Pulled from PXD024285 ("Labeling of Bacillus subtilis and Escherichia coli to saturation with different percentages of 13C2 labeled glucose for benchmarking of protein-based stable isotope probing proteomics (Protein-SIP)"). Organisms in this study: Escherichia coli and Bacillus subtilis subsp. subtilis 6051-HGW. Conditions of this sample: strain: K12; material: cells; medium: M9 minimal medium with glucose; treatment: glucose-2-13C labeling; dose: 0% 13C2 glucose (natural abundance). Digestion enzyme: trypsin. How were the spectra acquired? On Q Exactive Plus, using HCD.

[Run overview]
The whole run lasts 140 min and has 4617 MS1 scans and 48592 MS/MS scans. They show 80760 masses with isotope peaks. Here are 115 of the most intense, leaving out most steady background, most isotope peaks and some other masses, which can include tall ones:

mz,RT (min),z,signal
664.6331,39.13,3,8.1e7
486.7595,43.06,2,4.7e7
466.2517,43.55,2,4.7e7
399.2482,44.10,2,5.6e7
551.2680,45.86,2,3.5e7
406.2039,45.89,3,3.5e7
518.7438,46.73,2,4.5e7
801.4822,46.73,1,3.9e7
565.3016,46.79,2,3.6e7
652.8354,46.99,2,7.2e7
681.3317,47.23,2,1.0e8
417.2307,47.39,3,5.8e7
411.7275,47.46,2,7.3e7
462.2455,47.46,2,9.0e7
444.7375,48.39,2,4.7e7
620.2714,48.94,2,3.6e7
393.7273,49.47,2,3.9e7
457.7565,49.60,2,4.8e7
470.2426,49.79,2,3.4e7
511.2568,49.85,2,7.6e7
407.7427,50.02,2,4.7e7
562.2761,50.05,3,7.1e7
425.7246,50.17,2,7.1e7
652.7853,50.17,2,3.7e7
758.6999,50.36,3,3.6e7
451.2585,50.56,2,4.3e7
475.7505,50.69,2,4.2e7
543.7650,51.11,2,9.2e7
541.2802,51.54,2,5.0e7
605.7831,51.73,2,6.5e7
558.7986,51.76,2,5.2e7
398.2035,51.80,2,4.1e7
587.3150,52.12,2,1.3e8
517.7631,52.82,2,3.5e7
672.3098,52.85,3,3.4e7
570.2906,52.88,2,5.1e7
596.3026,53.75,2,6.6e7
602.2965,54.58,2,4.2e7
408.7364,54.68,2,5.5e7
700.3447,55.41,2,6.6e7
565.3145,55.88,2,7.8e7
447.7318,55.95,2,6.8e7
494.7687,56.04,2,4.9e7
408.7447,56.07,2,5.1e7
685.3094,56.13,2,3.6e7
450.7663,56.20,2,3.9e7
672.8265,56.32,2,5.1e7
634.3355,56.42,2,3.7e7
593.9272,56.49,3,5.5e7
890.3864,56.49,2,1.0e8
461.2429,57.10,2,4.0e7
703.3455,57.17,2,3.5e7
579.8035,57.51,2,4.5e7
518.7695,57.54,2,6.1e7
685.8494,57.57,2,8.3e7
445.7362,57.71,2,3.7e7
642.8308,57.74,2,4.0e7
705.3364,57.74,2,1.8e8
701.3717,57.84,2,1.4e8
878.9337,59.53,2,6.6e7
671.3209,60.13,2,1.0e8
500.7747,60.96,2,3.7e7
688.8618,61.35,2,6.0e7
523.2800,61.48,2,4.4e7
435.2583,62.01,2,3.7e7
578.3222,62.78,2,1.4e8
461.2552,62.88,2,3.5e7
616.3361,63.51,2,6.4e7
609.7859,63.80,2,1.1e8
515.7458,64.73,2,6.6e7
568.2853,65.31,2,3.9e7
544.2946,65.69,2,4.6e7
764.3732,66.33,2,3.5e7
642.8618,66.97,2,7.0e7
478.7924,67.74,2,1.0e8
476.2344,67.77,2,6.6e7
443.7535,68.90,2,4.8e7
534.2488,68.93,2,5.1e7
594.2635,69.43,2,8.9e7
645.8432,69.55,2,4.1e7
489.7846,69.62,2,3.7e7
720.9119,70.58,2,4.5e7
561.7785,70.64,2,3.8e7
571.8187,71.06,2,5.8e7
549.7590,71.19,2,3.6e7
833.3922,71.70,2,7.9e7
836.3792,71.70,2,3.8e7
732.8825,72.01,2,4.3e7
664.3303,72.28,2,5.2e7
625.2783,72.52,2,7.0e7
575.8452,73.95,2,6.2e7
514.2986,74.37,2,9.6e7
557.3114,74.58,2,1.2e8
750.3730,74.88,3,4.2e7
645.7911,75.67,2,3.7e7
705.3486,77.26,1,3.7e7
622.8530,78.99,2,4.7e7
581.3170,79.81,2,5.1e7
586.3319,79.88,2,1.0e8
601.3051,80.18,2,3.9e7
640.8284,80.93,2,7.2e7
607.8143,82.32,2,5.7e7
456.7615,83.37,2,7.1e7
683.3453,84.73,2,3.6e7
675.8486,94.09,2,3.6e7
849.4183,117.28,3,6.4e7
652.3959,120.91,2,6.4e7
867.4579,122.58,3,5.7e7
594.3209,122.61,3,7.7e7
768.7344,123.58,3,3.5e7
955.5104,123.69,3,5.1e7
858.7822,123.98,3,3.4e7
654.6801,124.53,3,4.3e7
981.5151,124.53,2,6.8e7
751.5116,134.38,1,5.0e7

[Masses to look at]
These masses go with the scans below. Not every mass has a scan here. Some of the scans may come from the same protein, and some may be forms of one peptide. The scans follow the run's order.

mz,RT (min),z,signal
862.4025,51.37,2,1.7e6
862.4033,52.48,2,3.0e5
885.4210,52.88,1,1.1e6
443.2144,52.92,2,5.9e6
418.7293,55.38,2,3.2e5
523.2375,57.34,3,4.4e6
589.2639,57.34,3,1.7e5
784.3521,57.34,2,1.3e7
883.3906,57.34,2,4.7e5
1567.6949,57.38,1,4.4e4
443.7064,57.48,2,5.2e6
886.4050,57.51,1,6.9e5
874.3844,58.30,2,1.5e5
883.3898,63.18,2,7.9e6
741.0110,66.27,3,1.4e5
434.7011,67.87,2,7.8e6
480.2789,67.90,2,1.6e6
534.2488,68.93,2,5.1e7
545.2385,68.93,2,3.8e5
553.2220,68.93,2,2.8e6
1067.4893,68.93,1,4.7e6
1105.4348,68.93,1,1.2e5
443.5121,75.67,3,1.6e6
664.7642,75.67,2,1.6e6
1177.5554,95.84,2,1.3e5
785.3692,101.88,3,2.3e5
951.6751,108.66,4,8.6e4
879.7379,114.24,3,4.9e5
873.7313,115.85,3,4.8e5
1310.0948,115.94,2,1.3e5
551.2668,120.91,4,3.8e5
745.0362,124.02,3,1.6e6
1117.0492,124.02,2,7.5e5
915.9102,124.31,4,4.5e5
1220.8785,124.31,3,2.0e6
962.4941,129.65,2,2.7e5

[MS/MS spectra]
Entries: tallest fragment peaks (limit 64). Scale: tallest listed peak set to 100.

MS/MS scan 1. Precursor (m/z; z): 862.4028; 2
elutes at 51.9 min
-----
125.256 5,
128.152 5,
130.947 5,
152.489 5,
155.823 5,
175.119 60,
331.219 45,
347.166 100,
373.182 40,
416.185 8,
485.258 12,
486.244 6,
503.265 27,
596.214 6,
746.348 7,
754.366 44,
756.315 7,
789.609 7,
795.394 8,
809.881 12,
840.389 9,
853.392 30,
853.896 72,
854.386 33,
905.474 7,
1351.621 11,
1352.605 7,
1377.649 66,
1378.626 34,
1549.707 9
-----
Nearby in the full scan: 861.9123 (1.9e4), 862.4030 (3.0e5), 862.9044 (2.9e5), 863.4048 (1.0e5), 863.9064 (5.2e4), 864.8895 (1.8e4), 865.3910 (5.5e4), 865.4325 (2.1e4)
Ranking: unassigned

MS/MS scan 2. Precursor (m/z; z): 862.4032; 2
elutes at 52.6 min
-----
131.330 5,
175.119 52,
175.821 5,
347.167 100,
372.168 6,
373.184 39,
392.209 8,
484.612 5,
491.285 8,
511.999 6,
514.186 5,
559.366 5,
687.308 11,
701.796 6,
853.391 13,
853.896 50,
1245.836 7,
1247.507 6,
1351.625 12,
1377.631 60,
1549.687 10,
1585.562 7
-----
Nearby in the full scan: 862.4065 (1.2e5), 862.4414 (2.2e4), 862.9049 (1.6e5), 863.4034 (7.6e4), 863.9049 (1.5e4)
Ranking:
* RTDAQNTAAYIGN[Deamidated]GDR (possible)
Source protein: Outer membrane porin C (ompC, P06996), if the peptide is right
Annotation:
175.119: y1
347.167: y3
373.184: b3
853.391: p-H2O(2+)
853.896: p-NH3(2+)
1351.625: y13
1377.631: b13
1549.687: b15

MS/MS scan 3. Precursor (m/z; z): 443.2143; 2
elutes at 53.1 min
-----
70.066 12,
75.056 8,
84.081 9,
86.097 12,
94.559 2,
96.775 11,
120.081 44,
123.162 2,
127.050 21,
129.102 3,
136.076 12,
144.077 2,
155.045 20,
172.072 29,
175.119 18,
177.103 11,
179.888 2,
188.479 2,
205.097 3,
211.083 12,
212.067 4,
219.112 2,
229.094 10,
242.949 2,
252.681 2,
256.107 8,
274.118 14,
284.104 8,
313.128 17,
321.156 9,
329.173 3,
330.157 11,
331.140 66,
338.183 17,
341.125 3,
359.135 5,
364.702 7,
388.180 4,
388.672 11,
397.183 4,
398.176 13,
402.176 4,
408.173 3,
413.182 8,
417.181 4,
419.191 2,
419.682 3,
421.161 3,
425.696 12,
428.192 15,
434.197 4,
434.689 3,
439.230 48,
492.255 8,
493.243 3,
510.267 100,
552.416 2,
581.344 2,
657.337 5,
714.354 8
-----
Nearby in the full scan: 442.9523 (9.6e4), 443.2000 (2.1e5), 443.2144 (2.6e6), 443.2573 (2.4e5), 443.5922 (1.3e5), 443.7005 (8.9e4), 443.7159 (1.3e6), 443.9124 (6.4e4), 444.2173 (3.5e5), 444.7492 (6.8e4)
Ranking:
* GNGFATYR (confident)
Source protein: Outer membrane porin C (ompC, P06996)
Annotation:
120.081: imm(F)
136.076: imm(Y)
144.077: a2
155.045: b2-NH3
172.072: b2
175.119: y1
177.103: int GF-CO
205.097: int GF
211.083: b3-H2O
212.067: b3-NH3
219.112: int FA
229.094: b3
321.156: y2-NH3
329.173: y5(2+)
338.183: y2
359.135: b4-NH3
439.230: y3
492.255: y4-H2O
493.243: y4-NH3
510.267: y4
657.337: y5
714.354: y6

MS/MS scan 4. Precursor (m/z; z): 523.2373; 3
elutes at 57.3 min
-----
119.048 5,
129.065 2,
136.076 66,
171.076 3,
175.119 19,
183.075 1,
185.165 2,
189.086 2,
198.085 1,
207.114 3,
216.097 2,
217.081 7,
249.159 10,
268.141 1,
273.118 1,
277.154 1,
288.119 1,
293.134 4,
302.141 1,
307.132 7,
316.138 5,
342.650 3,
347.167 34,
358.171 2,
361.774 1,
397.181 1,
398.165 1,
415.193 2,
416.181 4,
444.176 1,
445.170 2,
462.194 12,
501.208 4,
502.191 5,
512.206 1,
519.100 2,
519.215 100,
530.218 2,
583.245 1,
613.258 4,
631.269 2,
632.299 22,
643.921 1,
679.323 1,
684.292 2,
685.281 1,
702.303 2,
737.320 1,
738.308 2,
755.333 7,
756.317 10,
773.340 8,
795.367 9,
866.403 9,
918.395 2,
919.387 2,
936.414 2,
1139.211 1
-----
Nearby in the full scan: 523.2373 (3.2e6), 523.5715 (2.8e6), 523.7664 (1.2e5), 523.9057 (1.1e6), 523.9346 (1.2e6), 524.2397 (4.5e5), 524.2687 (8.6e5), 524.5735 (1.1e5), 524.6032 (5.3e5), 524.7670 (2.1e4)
Ranking:
* TDAQNTAAYIGN[Deamidated]GDR (confident)
Source protein: Outer membrane porin C (ompC, P06996)
Annotation:
136.076: imm(Y)
175.119: y1
189.086: a2
198.085: int NT-H2O
216.097: int NT
217.081: b2
249.159: int YI-CO
273.118: y2-NH3
277.154: int YI
288.119: b3
347.167: y3
358.171: int NTAA
398.165: b4-H2O
415.193: int AQNT
416.181: b4
445.170: y4-NH3
462.194: y4
501.208: y5-H2O
502.191: y5-NH3
512.206: b5-H2O
519.215: y5
530.218: b5
613.258: b6-H2O
631.269: b6
632.299: y6
684.292: b7-H2O
685.281: b7-NH3
702.303: b7
755.333: b8-H2O
756.317: b8-NH3
773.340: b8
795.367: y7
866.403: y8
918.395: b9-H2O
919.387: b9-NH3
936.414: b9

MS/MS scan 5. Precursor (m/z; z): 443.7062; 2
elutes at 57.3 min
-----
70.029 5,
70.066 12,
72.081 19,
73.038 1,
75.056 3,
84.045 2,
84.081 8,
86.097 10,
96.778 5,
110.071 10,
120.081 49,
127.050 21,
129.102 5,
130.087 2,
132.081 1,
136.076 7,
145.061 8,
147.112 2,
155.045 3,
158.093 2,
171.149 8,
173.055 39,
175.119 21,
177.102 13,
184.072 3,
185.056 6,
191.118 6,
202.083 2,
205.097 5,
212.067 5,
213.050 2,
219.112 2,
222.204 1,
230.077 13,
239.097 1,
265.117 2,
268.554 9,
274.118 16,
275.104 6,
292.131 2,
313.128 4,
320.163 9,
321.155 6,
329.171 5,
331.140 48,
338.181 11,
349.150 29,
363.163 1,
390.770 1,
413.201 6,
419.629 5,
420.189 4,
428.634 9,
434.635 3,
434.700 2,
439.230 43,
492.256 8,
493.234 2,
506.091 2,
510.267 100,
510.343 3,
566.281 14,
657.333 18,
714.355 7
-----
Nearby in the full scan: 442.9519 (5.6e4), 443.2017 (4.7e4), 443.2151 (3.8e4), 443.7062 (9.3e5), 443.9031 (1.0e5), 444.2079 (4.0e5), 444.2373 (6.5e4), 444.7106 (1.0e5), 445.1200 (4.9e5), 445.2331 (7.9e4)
Relative to scan 3, the neutral mass is about 0.98 Da heavier. The peaks in common include scan 3's y1, y2, y3, y4, y5, y5(2+) and y6. Moved by the same mass: that scan's b2 to 173.055, b3 to 230.077.
Ranking:
* GN[Deamidated]GFATYR (confident)
Source protein: Outer membrane porin C (ompC, P06996)
Annotation:
120.081: imm(F)
136.076: imm(Y)
145.061: a2
155.045: b2-H2O
158.093: y1-NH3
173.055: b2
175.119: y1
177.102: int GF-CO
191.118: int FA-CO
202.083: a3
205.097: int GF
212.067: b3-H2O
213.050: b3-NH3
219.112: int FA
230.077: b3
265.117: int TY
320.163: y5-H2O(2+)
321.155: y2-NH3
329.171: y5(2+)
338.181: y2
434.700: p-H2O(2+)
439.230: y3
492.256: y4-H2O
493.234: y4-NH3
510.267: y4
657.333: y5
714.355: y6

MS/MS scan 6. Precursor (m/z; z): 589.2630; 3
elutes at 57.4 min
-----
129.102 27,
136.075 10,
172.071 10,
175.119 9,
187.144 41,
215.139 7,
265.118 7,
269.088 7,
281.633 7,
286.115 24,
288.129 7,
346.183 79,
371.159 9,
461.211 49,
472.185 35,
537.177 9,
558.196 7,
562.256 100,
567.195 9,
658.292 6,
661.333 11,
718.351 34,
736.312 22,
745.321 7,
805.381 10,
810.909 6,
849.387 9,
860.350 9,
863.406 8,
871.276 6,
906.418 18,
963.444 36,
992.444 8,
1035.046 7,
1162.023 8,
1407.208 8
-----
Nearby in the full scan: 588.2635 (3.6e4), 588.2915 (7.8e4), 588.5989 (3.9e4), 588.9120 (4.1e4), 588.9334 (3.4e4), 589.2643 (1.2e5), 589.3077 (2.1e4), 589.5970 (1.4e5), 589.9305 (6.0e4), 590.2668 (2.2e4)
Ranking:
* NGNPSGEGFTSGVTN[Deamidated]NGR (probable)
* NGNPSGEGFTSGVTNN[Deamidated]GR (unlikely)
Too few site-determining ions to place the modification firmly.
Source protein: Outer membrane porin C (ompC, P06996)
Annotation (first sequence):
172.071: b2
175.119: y1
269.088: b3-NH3
281.633: y5(2+)
286.115: b3
346.183: y3
461.211: y4
562.256: y5
661.333: y6
718.351: y7
805.381: y8
860.350: b9
906.418: y9

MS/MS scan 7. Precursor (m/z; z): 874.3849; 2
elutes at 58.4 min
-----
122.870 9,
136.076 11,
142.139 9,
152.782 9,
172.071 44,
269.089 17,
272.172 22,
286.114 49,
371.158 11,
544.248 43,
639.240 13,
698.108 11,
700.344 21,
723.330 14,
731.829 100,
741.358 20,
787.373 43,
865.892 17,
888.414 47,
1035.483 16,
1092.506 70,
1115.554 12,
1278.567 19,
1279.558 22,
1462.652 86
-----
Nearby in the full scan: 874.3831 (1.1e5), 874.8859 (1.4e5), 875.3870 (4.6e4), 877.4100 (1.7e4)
Ranking:
* NGNPSGEGFTSGVTN[Ammonia-loss]NGR (unlikely)
* NGNPSGEGFTSGVTNN[Ammonia-loss]GR (unlikely)
Too few site-determining ions to place the modification firmly.
Source protein: Outer membrane porin C (ompC, P06996), if the peptide is right
Annotation (first sequence):
172.071: b2
269.089: b3-NH3
286.114: b3
371.158: int PSGE
544.248: y5
639.240: b7-NH3
731.829: y15(2+)
787.373: y8
888.414: y9
1035.483: y10
1092.506: y11
1278.567: y13
1462.652: y15

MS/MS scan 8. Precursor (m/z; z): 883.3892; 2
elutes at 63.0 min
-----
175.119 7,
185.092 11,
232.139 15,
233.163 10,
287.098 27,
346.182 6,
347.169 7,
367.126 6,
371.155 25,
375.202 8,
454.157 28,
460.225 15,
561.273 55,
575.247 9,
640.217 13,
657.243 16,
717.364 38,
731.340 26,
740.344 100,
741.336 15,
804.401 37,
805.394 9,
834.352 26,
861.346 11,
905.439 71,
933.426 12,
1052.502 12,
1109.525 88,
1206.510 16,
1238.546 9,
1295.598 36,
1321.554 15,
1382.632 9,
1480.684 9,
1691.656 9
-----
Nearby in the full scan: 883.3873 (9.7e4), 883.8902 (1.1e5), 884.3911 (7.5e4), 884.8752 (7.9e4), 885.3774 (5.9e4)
Ranking:
* N[Deamidated]GNPSGEGFTSGVTNNGR (likely)
* NGN[Deamidated]PSGEGFTSGVTNNGR (unlikely)
Too few site-determining ions to place the modification firmly.
Source protein: Outer membrane porin C (ompC, P06996)
Annotation (first sequence):
175.119: y1
185.092: int PS
232.139: y2
287.098: b3
346.182: y3
367.126: b4-NH3
371.155: int PSGE
454.157: b5-NH3
460.225: y4
561.273: y5
575.247: int PSGEGF
640.217: b7-NH3
657.243: b7
717.364: y7
731.340: y15-H2O(2+)
740.344: y15(2+)
804.401: y8
861.346: b9
905.439: y9
1052.502: y10
1109.525: y11
1295.598: y13
1382.632: y14

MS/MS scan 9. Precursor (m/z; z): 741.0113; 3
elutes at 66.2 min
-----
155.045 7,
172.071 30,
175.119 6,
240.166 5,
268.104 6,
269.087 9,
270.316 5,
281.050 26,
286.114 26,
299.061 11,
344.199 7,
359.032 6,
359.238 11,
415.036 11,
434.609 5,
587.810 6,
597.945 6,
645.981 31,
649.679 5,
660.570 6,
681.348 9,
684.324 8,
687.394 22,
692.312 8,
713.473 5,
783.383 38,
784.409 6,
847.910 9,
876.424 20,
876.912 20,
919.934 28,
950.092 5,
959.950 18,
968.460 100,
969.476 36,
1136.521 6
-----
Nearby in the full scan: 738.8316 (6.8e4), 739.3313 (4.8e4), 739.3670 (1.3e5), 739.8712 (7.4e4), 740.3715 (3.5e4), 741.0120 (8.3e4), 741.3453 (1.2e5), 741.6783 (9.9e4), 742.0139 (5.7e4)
Against scan 6, the neutral mass is about 455.24 Da heavier. Shared peaks include that scan's b2, b3 and y1.
Ranking:
* NGNPSGEGFTSGVTNN[Deamidated]GRDALR (probable)
Source protein: Outer membrane porin C (ompC, P06996)
Annotation:
155.045: b2-NH3
172.071: b2
175.119: y1
268.104: b3-H2O
269.087: b3-NH3
286.114: b3
344.199: y6(2+)
359.238: y3
645.981: y19(3+)
681.348: y13(2+)
687.394: y6
783.383: y15(2+)
784.409: y7-H2O
847.910: y16(2+)
876.424: y17(2+)
919.934: y18(2+)
959.950: y19-NH3(2+)
968.460: y19(2+)

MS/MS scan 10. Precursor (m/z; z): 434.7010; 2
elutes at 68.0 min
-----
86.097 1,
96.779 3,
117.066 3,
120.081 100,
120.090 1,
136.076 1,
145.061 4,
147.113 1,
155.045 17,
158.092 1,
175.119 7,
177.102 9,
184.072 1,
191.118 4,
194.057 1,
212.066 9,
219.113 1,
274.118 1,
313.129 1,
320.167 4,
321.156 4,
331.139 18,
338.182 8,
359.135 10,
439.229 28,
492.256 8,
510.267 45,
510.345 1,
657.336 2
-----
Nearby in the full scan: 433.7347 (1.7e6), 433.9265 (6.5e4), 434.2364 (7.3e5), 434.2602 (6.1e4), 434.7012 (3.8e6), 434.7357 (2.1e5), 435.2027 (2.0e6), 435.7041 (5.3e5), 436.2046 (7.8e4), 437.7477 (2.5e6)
Relative to scan 3, the neutral mass is about 17.03 Da lighter. Recurring here: that scan's y1, y2, y3, y4 and y5. Moved by the same mass: that scan's b2 to 155.045, b3 to 212.066.
Ranking:
* GN[Ammonia-loss]GFATYR (likely)
Source protein: Outer membrane porin C (ompC, P06996), if the peptide is right
Annotation:
120.081: imm(F)
136.076: imm(Y)
155.045: b2
158.092: y1-NH3
175.119: y1
184.072: a3
191.118: int FA-CO
194.057: b3-H2O
212.066: b3
219.113: int FA
320.167: y5-H2O(2+)
321.156: y2-NH3
331.139: a4
338.182: y2
359.135: b4
439.229: y3
492.256: y4-H2O
510.267: y4
657.336: y5

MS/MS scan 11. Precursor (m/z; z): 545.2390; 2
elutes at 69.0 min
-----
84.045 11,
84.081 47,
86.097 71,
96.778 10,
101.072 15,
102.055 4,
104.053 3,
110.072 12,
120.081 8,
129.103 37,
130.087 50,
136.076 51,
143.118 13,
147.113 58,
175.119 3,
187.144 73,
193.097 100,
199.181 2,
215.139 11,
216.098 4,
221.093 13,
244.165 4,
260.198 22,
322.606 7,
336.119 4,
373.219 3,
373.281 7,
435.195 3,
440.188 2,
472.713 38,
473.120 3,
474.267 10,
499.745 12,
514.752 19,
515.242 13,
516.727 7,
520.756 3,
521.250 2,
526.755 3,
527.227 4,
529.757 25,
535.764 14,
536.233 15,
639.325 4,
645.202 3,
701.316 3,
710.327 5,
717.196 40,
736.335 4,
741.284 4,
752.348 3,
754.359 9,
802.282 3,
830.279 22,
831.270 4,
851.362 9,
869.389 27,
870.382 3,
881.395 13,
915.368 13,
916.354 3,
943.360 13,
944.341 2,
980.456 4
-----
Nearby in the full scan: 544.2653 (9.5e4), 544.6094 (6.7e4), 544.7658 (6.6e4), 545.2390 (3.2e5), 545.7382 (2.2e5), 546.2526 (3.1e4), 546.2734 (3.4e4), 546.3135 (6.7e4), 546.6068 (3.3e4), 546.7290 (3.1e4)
Ranking:
* GYDDEDILK + a sodium ion in place of a proton (+21.982 Da) (site open) (probable)
Source protein: Outer membrane porin C (ompC, P06996)
Annotation:
84.045: imm(E-H2O)
84.081: imm(K-NH3)
86.097: imm(L/I)
102.055: imm(E)
129.103: y1-H2O
130.087: y1-NH3
136.076: imm(Y)
147.113: y1
193.097: a2
221.093: b2
260.198: y2
336.119: b3
373.281: y3
435.195: y7(2+)
473.120: b4
516.727: y8(2+)
536.233: p-H2O(2+)
717.196: b6
754.359: y6
802.282: a7
830.279: b7
851.362: y7-H2O
869.389: y7
915.368: a8
943.360: b8

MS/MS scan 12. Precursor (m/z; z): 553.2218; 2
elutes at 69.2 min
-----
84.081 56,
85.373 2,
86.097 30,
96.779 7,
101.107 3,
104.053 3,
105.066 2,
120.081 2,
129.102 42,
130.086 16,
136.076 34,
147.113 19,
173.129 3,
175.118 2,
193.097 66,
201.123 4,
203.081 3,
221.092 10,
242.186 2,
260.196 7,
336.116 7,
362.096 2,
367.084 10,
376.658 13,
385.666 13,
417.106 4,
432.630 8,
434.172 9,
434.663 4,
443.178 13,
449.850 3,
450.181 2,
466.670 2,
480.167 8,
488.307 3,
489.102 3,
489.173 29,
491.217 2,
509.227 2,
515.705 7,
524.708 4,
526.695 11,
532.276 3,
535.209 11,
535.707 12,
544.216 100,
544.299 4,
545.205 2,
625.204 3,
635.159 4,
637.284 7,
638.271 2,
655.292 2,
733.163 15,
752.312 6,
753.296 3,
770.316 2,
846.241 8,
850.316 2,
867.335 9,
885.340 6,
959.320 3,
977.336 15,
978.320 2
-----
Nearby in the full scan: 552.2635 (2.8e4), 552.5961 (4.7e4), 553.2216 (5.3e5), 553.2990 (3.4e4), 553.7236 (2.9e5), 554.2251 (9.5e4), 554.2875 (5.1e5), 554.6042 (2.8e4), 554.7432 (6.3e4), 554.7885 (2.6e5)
Compared with scan 11, this peptide measures about 15.97 Da heavier. The peaks in common include scan 11's b2, b3, y1 and y2. Shifted by that mass: scan 11's b6 to 733.163, b7 to 846.241, b8 to 959.320, y6 to 770.316, y7 to 885.340.
Ranking:
* GYDDEDILK, carrying a calcium ion in place of two protons (+37.947 Da) at an undetermined site (probable)
Source protein: Outer membrane porin C (ompC, P06996)
Annotation:
84.081: imm(K-NH3)
86.097: imm(L/I)
101.107: imm(K)
129.102: y1-H2O
130.086: y1-NH3
136.076: imm(Y)
147.113: y1
193.097: a2
203.081: b2-H2O
221.092: b2
242.186: y2-H2O
260.196: y2
336.116: b3
376.658: y6-H2O(2+)
385.666: y6(2+)
434.172: y7-H2O(2+)
434.663: y7-NH3(2+)
443.178: y7(2+)
488.307: y4
489.102: b4
515.705: y8-H2O(2+)
524.708: y8(2+)
544.216: p-H2O(2+)
733.163: b6
752.312: y6-H2O
753.296: y6-NH3
770.316: y6
846.241: b7
867.335: y7-H2O
885.340: y7
959.320: b8

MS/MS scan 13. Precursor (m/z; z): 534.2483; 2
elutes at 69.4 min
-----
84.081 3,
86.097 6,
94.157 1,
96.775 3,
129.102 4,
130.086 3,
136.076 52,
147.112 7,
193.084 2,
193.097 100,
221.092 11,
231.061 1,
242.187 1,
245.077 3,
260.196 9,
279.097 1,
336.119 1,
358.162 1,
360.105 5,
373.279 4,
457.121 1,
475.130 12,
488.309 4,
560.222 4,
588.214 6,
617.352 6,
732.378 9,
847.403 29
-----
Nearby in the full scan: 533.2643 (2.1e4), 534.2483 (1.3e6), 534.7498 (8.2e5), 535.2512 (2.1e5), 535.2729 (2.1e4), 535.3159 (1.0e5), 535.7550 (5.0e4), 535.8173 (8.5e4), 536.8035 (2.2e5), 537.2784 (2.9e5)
Against scan 11, this peptide measures about 21.98 Da lighter. Recurring here: scan 11's b2, b3, y1, y2 and y3. Shifted by that mass: scan 11's y6 to 732.378, y7 to 847.403.
Ranking:
* GYDDEDILK (confident)
Source protein: Outer membrane porin C (ompC, P06996)
Annotation:
84.081: imm(K-NH3)
86.097: imm(L/I)
129.102: y1-H2O
130.086: y1-NH3
136.076: imm(Y)
147.112: y1
193.097: a2
221.092: b2
231.061: int DD
242.187: y2-H2O
245.077: int DE
260.196: y2
279.097: int YD
336.119: b3
358.162: int EDI
360.105: int DDE
373.279: y3
475.130: int DDED
488.309: y4
617.352: y5
732.378: y6
847.403: y7

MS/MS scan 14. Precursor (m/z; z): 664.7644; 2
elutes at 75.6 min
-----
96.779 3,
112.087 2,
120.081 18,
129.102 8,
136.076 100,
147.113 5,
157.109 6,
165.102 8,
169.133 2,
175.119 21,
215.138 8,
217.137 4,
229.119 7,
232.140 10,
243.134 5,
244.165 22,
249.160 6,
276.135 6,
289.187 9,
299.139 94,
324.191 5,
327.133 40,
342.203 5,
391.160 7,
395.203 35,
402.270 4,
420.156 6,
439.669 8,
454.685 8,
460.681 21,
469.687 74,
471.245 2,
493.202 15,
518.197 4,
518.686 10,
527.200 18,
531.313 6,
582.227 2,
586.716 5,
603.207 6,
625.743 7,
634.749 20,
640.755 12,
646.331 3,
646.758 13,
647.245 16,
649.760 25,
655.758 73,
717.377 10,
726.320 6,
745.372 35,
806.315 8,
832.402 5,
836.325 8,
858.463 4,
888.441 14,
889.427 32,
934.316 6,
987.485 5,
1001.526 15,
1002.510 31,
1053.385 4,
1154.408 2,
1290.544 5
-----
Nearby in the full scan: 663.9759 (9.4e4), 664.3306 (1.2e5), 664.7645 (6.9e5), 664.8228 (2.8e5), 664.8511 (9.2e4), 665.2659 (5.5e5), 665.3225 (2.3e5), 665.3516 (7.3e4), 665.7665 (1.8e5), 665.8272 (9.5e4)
Ranking:
* FQDVGSFDYGR and a calcium ion in place of two protons (+37.947 Da), position not fixed by the fragments (probable)
Source protein: Outer membrane porin C (ompC, P06996)
Annotation:
112.087: imm(R-NH3)
120.081: imm(F)
136.076: imm(Y)
157.109: y1-H2O
175.119: y1
232.140: y2
276.135: b2
391.160: b3
395.203: y3
420.156: y7(2+)
460.681: y8-H2O(2+)
469.687: y8(2+)
518.197: y9-H2O(2+)
518.686: y9-NH3(2+)
527.200: y9(2+)
582.227: y10-H2O(2+)
655.758: p-H2O(2+)
934.316: b8
1053.385: y9
1154.408: b10

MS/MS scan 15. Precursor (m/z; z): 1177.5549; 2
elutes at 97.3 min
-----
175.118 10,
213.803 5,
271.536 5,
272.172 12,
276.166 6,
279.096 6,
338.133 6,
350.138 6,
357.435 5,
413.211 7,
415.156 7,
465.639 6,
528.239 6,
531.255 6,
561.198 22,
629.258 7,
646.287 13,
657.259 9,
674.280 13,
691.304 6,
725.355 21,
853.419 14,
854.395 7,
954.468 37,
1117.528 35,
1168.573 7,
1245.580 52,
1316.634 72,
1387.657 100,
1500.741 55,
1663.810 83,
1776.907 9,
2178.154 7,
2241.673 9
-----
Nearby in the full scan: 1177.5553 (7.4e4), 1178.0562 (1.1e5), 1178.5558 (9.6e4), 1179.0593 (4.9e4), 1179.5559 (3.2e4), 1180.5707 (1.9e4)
Ranking:
* YDANNIYLAAQYTQTYNATR (confident)
Source protein: Outer membrane porin C (ompC, P06996)
Annotation:
175.118: y1
276.166: y2
279.096: b2
350.138: b3
413.211: int ANNI
415.156: int DANN
561.198: b5-NH3
674.280: b6-NH3
691.304: b6
725.355: y6
853.419: y7
954.468: y8
1117.528: y9
1168.573: p-H2O(2+)
1245.580: y10
1316.634: y11
1387.657: y12
1500.741: y13
1663.810: y14
1776.907: y15

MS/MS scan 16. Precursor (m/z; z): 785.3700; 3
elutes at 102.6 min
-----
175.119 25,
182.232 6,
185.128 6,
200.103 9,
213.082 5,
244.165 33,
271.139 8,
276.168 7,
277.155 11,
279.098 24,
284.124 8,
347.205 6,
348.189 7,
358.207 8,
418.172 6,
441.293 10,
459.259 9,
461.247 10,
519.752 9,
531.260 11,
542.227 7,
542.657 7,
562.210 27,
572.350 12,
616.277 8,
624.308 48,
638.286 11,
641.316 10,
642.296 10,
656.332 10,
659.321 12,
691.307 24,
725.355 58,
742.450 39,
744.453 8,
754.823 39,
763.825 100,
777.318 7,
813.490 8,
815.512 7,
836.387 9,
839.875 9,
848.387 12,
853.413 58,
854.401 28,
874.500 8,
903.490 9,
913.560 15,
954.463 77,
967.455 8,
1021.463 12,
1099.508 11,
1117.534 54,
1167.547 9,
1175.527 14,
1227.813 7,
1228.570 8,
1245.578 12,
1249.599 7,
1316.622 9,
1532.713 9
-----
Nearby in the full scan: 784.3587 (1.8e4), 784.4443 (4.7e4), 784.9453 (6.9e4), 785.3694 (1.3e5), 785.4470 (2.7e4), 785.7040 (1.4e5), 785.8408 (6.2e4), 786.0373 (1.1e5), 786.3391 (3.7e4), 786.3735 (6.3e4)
Same neutral mass as scan 15, at another charge, but 5 min later. Recurring here: scan 15's y1, y2, y6, y7, y8, y9, y10 and y11.
Ranking:
* YDANNIYLAAQYTQTYNATR (confident)
Source protein: Outer membrane porin C (ompC, P06996)
Annotation:
175.119: y1
185.128: int LA
200.103: int AQ
271.139: int AAQ
276.168: y2
277.155: int IY
279.098: b2
347.205: y3
348.189: int YLA
461.247: y4
624.308: y5
691.307: b6
725.355: y6
836.387: y7-NH3
853.413: y7
954.463: y8
967.455: b8
1021.463: b9-NH3
1099.508: y9-H2O
1117.534: y9
1228.570: y10-NH3
1245.578: y10
1316.622: y11

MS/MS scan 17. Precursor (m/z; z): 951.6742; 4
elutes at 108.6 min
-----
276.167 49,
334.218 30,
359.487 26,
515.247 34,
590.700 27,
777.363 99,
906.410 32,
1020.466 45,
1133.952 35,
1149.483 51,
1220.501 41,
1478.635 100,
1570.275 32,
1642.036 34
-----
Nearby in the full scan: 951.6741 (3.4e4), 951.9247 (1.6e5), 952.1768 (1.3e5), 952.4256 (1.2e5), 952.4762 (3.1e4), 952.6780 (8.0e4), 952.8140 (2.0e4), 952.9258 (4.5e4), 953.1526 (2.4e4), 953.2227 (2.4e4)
Ranking:
* GETQVTDQLTGYGQWEYQIQGNSAENENNSWTR (possible)
Source protein: Outer membrane porin C (ompC, P06996), if the peptide is right
Annotation:
276.167: y2
515.247: b5
777.363: y6
906.410: y7
1020.466: y8
1149.483: y9
1478.635: y13

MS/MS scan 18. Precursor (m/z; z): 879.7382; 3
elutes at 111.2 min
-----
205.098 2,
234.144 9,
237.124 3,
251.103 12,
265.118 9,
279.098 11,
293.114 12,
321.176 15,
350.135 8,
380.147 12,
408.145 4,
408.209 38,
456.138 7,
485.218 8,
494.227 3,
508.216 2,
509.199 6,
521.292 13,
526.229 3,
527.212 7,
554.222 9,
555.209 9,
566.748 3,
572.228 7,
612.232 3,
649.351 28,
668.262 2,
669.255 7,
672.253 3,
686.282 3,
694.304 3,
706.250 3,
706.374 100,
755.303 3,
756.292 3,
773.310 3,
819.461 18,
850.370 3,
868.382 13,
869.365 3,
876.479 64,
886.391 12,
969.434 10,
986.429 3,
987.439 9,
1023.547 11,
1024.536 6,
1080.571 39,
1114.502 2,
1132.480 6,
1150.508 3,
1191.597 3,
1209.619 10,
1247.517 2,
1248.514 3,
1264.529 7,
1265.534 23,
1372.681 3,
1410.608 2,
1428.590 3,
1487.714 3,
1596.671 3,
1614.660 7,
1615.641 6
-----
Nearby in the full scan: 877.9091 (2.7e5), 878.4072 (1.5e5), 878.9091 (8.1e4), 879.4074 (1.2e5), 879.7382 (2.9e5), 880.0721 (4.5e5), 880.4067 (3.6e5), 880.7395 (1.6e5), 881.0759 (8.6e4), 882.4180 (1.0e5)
Ranking:
* QN[Deamidated]GDGVGGSITYDYEGFGIGGAISSSK (confident)
Source protein: Outer membrane porin C (ompC, P06996)
Annotation:
205.098: int GF
234.144: y2
237.124: int TY-CO
251.103: int YD-CO
265.118: int TY
279.098: int YD
293.114: int YE
321.176: y3
350.135: int YEG
380.147: int TYD
408.209: y4
456.138: b5-NH3
521.292: y5
554.222: b6-H2O
555.209: b6-NH3
572.228: b6
612.232: b7-NH3
649.351: y7
668.262: b8-H2O
669.255: b8-NH3
686.282: b8
706.374: y8
755.303: b9-H2O
756.292: b9-NH3
773.310: b9
819.461: y9
868.382: b10-H2O
869.365: b10-NH3
876.479: y10
886.391: b10
969.434: b11-H2O
987.439: b11
1023.547: y11
1080.571: y12
1132.480: b12-H2O
1150.508: b12
1191.597: y13-H2O
1209.619: y13
1247.517: b13-H2O
1248.514: b13-NH3
1265.534: b13
1372.681: y14
1428.590: b14
1487.714: y15
1596.671: b16-H2O
1614.660: b16

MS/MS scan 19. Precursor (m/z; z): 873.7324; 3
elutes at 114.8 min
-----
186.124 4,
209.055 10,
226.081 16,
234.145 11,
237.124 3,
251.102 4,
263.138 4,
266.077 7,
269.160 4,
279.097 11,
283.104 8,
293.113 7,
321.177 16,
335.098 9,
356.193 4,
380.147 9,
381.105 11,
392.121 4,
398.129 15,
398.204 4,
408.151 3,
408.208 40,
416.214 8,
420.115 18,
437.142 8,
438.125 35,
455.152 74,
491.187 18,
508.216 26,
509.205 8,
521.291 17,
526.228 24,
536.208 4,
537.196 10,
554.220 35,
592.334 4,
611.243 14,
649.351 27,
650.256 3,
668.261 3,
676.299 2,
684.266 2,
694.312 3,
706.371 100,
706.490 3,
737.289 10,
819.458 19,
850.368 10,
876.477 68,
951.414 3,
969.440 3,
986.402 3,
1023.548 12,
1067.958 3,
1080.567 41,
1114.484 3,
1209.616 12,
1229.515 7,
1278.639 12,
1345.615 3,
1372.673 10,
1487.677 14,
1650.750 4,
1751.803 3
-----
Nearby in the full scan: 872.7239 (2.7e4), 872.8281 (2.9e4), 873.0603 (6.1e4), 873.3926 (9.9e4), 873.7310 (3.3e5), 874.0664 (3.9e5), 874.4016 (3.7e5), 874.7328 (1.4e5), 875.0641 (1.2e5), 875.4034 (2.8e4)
Against scan 18, the neutral mass is about 18.02 Da lighter. Shared peaks include that scan's y7, y8, y9, y10, y11, y12, y13 and y14. Moved by the same mass: scan 18's b6 to 554.220, b8 to 668.261.
Ranking:
* [Gln->pyro-Glu]-QNGDGVGGSITYDYEGFGIGGAISSSK (confident)
Source protein: Outer membrane porin C (ompC, P06996)
Annotation:
209.055: b2-NH3
226.081: b2
234.145: y2
251.102: int YD-CO
266.077: b3-NH3
279.097: int YD
283.104: b3
293.113: int YE
321.177: y3
380.147: int TYD
381.105: b4-NH3
398.129: b4
408.208: y4
437.142: b5-H2O
438.125: b5-NH3
455.152: b5
521.291: y5
526.228: a6
536.208: b6-H2O
537.196: b6-NH3
554.220: b6
592.334: y6
611.243: b7
649.351: y7
650.256: b8-H2O
668.261: b8
706.371: y8
737.289: b9-H2O
819.458: y9
850.368: b10-H2O
876.477: y10
951.414: b11-H2O
1023.548: y11
1080.567: y12
1114.484: b12-H2O
1209.616: y13
1229.515: b13-H2O
1372.673: y14
1650.750: y16
1751.803: y17

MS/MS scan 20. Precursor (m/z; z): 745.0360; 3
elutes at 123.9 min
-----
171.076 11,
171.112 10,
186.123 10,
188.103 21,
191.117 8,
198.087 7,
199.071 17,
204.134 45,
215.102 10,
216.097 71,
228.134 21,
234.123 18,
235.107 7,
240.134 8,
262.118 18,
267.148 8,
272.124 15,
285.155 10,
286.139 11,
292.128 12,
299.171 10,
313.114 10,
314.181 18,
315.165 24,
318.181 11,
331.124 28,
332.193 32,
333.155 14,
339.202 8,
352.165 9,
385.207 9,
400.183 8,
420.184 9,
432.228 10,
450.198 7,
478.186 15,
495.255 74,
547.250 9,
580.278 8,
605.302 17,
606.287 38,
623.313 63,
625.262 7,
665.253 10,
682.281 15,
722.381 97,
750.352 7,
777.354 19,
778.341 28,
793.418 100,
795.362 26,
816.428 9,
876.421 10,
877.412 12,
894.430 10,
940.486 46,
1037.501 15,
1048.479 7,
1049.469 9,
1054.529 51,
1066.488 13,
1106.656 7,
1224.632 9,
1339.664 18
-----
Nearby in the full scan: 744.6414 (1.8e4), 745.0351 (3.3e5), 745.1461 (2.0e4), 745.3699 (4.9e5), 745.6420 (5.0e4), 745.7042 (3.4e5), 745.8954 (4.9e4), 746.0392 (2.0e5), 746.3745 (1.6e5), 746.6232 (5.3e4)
Ranking:
* NTDFFGLVDGLNFAVQYQGK (confident)
Source protein: Outer membrane porin C (ompC, P06996)
Annotation:
171.112: int GL
186.123: y2-H2O
188.103: a2
198.087: b2-H2O
199.071: b2-NH3
204.134: y2
215.102: int VD
216.097: b2
228.134: int LN
234.123: int NF-CO
262.118: int NF
272.124: int VDG
285.155: int GLN
286.139: int DGL
292.128: int QY
299.171: int AVQ
313.114: b3-H2O
314.181: y3-H2O
315.165: y3-NH3
318.181: int FGL
331.124: b3
332.193: y3
333.155: int NFA
352.165: int FFG
385.207: int GLVD
400.183: int DGLN
420.184: int QYQ
495.255: y4
606.287: y5-NH3
623.313: y5
625.262: b5
665.253: b6-NH3
682.281: b6
722.381: y6
777.354: b7-H2O
778.341: b7-NH3
793.418: y7
795.362: b7
876.421: b8-H2O
877.412: b8-NH3
894.430: b8
940.486: y8
1037.501: y9-NH3
1048.479: b10-H2O
1054.529: y9
1066.488: b10
1224.632: y11
1339.664: y12

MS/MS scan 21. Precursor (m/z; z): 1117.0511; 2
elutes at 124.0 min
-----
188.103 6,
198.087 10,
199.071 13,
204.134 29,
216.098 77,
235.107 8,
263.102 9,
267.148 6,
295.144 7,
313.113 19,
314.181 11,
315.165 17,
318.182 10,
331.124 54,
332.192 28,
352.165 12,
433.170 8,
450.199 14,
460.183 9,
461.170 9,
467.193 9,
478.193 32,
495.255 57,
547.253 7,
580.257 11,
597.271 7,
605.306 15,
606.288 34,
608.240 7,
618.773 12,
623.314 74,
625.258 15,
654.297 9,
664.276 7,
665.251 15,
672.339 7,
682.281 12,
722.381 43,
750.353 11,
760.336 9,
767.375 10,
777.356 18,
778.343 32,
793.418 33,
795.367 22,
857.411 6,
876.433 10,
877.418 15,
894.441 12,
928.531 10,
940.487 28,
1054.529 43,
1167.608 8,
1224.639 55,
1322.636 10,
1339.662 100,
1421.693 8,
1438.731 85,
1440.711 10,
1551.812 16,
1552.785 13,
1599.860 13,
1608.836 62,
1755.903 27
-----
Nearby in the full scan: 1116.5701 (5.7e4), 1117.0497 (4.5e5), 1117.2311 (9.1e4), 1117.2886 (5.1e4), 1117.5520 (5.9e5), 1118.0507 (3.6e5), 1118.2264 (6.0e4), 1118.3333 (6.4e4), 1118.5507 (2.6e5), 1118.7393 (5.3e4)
Same neutral mass as scan 20, in a different charge state and at about the same time. Shared peaks include scan 20's y4, y5, y6, y7, y8, y9, y11 and y12.
Ranking:
* NTDFFGLVDGLNFAVQYQGK (confident)
Source protein: Outer membrane porin C (ompC, P06996)
Annotation:
188.103: a2
198.087: b2-H2O
199.071: b2-NH3
204.134: y2
216.098: b2
235.107: int DF-CO
263.102: int DF
267.148: int FF-CO
295.144: int FF
313.113: b3-H2O
314.181: y3-H2O
315.165: y3-NH3
318.182: int FGL
331.124: b3
332.192: y3
352.165: int FFG
450.199: a4
460.183: b4-H2O
461.170: b4-NH3
467.193: int DFFG
478.193: b4
495.255: y4
606.288: y5-NH3
608.240: b5-NH3
623.314: y5
625.258: b5
664.276: b6-H2O
665.251: b6-NH3
682.281: b6
722.381: y6
767.375: a7
777.356: b7-H2O
778.343: b7-NH3
793.418: y7
795.367: b7
894.441: b8
940.487: y8
1054.529: y9
1167.608: y10
1224.639: y11
1322.636: y12-NH3
1339.662: y12
1421.693: y13-NH3
1438.731: y13
1551.812: y14
1608.836: y15
1755.903: y16

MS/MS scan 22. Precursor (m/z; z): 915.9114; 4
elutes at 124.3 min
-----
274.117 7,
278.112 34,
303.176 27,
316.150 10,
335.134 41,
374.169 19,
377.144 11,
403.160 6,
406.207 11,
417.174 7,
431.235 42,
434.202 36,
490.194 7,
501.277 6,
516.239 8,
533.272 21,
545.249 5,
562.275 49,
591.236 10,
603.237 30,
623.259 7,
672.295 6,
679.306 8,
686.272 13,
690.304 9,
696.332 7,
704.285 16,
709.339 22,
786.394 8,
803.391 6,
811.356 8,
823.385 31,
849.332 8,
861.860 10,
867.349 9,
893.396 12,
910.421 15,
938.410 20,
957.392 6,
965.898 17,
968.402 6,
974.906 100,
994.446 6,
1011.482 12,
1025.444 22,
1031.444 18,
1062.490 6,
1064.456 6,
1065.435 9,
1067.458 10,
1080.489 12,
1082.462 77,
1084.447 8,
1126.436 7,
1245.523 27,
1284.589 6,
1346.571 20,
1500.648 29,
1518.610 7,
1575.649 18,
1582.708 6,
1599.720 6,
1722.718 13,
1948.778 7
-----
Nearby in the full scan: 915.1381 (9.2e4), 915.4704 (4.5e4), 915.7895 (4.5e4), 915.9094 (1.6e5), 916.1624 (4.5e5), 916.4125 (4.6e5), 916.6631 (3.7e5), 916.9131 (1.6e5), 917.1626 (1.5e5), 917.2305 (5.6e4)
Ranking:
* NYGVVYDVTSWTDVLPEFGGDTYGSDNFMQQR (confident)
Source protein: Outer membrane porin C (ompC, P06996)
Annotation:
274.117: int SW
278.112: b2
303.176: y2
316.150: int DVT
335.134: b3
374.169: int PEF
377.144: int DNF
403.160: int WTD
406.207: a4
417.174: b4-NH3
431.235: y3
434.202: b4
490.194: int SWTD
516.239: b5-NH3
533.272: b5
545.249: y4-NH3
562.275: y4
603.237: int PEFGGD
623.259: y10(2+)
679.306: b6-NH3
696.332: b6
709.339: y5
811.356: b7
823.385: y6
861.860: y15(2+)
893.396: b8-NH3
910.421: b8
938.410: y7
965.898: y17-H2O(2+)
974.906: y17(2+)
994.446: b9-NH3
1011.482: b9
1025.444: y8
1031.444: y18(2+)
1064.456: y9-H2O
1065.435: y9-NH3
1080.489: b10-H2O
1082.462: y9
1245.523: y10
1284.589: b11
1346.571: y11
1500.648: b13
1518.610: y13
1575.649: y14
1582.708: b14-NH3
1599.720: b14
1722.718: y15
1948.778: y17

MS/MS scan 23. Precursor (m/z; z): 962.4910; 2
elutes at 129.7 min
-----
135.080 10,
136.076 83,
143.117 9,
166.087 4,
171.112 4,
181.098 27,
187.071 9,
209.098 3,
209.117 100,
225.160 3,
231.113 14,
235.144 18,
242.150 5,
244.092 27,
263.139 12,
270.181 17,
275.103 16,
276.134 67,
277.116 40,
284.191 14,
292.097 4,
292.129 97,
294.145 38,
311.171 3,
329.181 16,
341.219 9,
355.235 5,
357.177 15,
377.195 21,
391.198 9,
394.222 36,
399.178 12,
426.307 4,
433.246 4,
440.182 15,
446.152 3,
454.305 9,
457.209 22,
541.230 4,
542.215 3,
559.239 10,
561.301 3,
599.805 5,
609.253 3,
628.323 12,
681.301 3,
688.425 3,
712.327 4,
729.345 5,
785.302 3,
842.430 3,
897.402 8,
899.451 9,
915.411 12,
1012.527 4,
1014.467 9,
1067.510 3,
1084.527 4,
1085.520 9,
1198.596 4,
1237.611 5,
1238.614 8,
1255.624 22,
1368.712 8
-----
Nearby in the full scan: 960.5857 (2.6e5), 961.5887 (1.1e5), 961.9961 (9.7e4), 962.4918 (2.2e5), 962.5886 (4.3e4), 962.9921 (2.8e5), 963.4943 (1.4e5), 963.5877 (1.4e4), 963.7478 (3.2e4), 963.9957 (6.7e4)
Ranking:
* DAGINTDNIVALGLVYQF with an M+1 precursor (possible)
* ENGIATDDIVAVGLVYQF (unlikely)
* ENGIATDDVIAVGLVYQF (unlikely)
Source protein: Outer membrane porin C (ompC, P06996), if the peptide is right
Annotation (first sequence):
136.076: imm(Y)
166.087: y1
187.071: b2
242.150: int AGI
244.092: b3
270.181: int GLV
276.134: y2-H2O
277.116: y2-NH3
294.145: y2
329.181: a4
341.219: int VALG
355.235: int ALGL
357.177: b4
391.198: int VYQ
433.246: int GLVY
440.182: y3-NH3
457.209: y3
897.402: b9-NH3
1067.510: b11-NH3
1084.527: b11
1237.611: b13-NH3
1238.614: b13-NH3 isotope

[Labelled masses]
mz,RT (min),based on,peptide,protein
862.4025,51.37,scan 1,no label,-
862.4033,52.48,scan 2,RTDAQNTAAYIGN[Deamidated]GDR (uncertain),"ompC, if the peptide is right"
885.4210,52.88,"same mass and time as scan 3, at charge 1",GNGFATYR,ompC
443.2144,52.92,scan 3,GNGFATYR,ompC
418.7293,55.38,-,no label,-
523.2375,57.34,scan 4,TDAQNTAAYIGN[Deamidated]GDR,ompC
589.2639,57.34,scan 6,NGNPSGEGFTSGVTN[Deamidated]NGR (site uncertain),ompC
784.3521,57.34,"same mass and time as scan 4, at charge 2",TDAQNTAAYIGN[Deamidated]GDR,ompC
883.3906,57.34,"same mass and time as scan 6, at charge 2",NGNPSGEGFTSGVTN[Deamidated]NGR (site uncertain),ompC
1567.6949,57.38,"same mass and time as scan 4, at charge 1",TDAQNTAAYIGN[Deamidated]GDR,ompC
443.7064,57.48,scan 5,GN[Deamidated]GFATYR,ompC
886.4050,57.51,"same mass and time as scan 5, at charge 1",GN[Deamidated]GFATYR,ompC
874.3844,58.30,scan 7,NGNPSGEGFTSGVTN[Ammonia-loss]NGR (only a guess),"ompC, if the peptide is right"
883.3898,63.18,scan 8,N[Deamidated]GNPSGEGFTSGVTNNGR (site uncertain),ompC
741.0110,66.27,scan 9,NGNPSGEGFTSGVTNN[Deamidated]GRDALR,ompC
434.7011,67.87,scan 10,GN[Ammonia-loss]GFATYR (uncertain),"ompC, if the peptide is right"
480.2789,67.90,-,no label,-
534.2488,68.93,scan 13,GYDDEDILK,ompC
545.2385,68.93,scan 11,"GYDDEDILK plus a sodium ion in place of a proton (+21.982 Da), site not determined",ompC
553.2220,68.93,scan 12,"GYDDEDILK plus a calcium ion in place of two protons (+37.947 Da), site not determined",ompC
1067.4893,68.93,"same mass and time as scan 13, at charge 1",GYDDEDILK,ompC
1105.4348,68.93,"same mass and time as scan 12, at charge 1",GYDDEDILK with a calcium ion in place of two protons (+37.947 Da); the site is not settled,ompC
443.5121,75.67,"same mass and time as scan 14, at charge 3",FQDVGSFDYGR with a calcium ion in place of two protons (+37.947 Da) (unlocalised),ompC
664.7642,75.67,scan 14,"FQDVGSFDYGR and a calcium ion in place of two protons (+37.947 Da), position not fixed by the fragments",ompC
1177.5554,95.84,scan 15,YDANNIYLAAQYTQTYNATR,ompC
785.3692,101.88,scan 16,YDANNIYLAAQYTQTYNATR,ompC
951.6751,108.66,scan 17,GETQVTDQLTGYGQWEYQIQGNSAENENNSWTR (uncertain),"ompC, if the peptide is right"
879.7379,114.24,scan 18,QN[Deamidated]GDGVGGSITYDYEGFGIGGAISSSK,ompC
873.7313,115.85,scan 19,[Gln->pyro-Glu]-QNGDGVGGSITYDYEGFGIGGAISSSK,ompC
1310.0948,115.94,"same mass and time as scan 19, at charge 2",[Gln->pyro-Glu]-QNGDGVGGSITYDYEGFGIGGAISSSK,ompC
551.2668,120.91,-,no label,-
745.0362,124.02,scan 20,NTDFFGLVDGLNFAVQYQGK,ompC
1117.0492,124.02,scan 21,NTDFFGLVDGLNFAVQYQGK,ompC
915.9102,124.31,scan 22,NYGVVYDVTSWTDVLPEFGGDTYGSDNFMQQR,ompC
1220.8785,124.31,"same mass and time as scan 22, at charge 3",NYGVVYDVTSWTDVLPEFGGDTYGSDNFMQQR,ompC
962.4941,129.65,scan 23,DAGINTDNIVALGLVYQF with an M+1 precursor (only a guess),"ompC, if the peptide is right"

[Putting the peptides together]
- Scans 3, 4, 5, 6, 8, 9, 11, 12, 13, 14, 15, 16, 18, 19, 20, 21 and 22: 10 peptides of Outer membrane porin C (ompC, P06996). These scans cover residues 103-222, 224-238, 248-267 and 309-317 of its 367 residues. Scans 2, 7, 10, 17 and 23 may belong here too.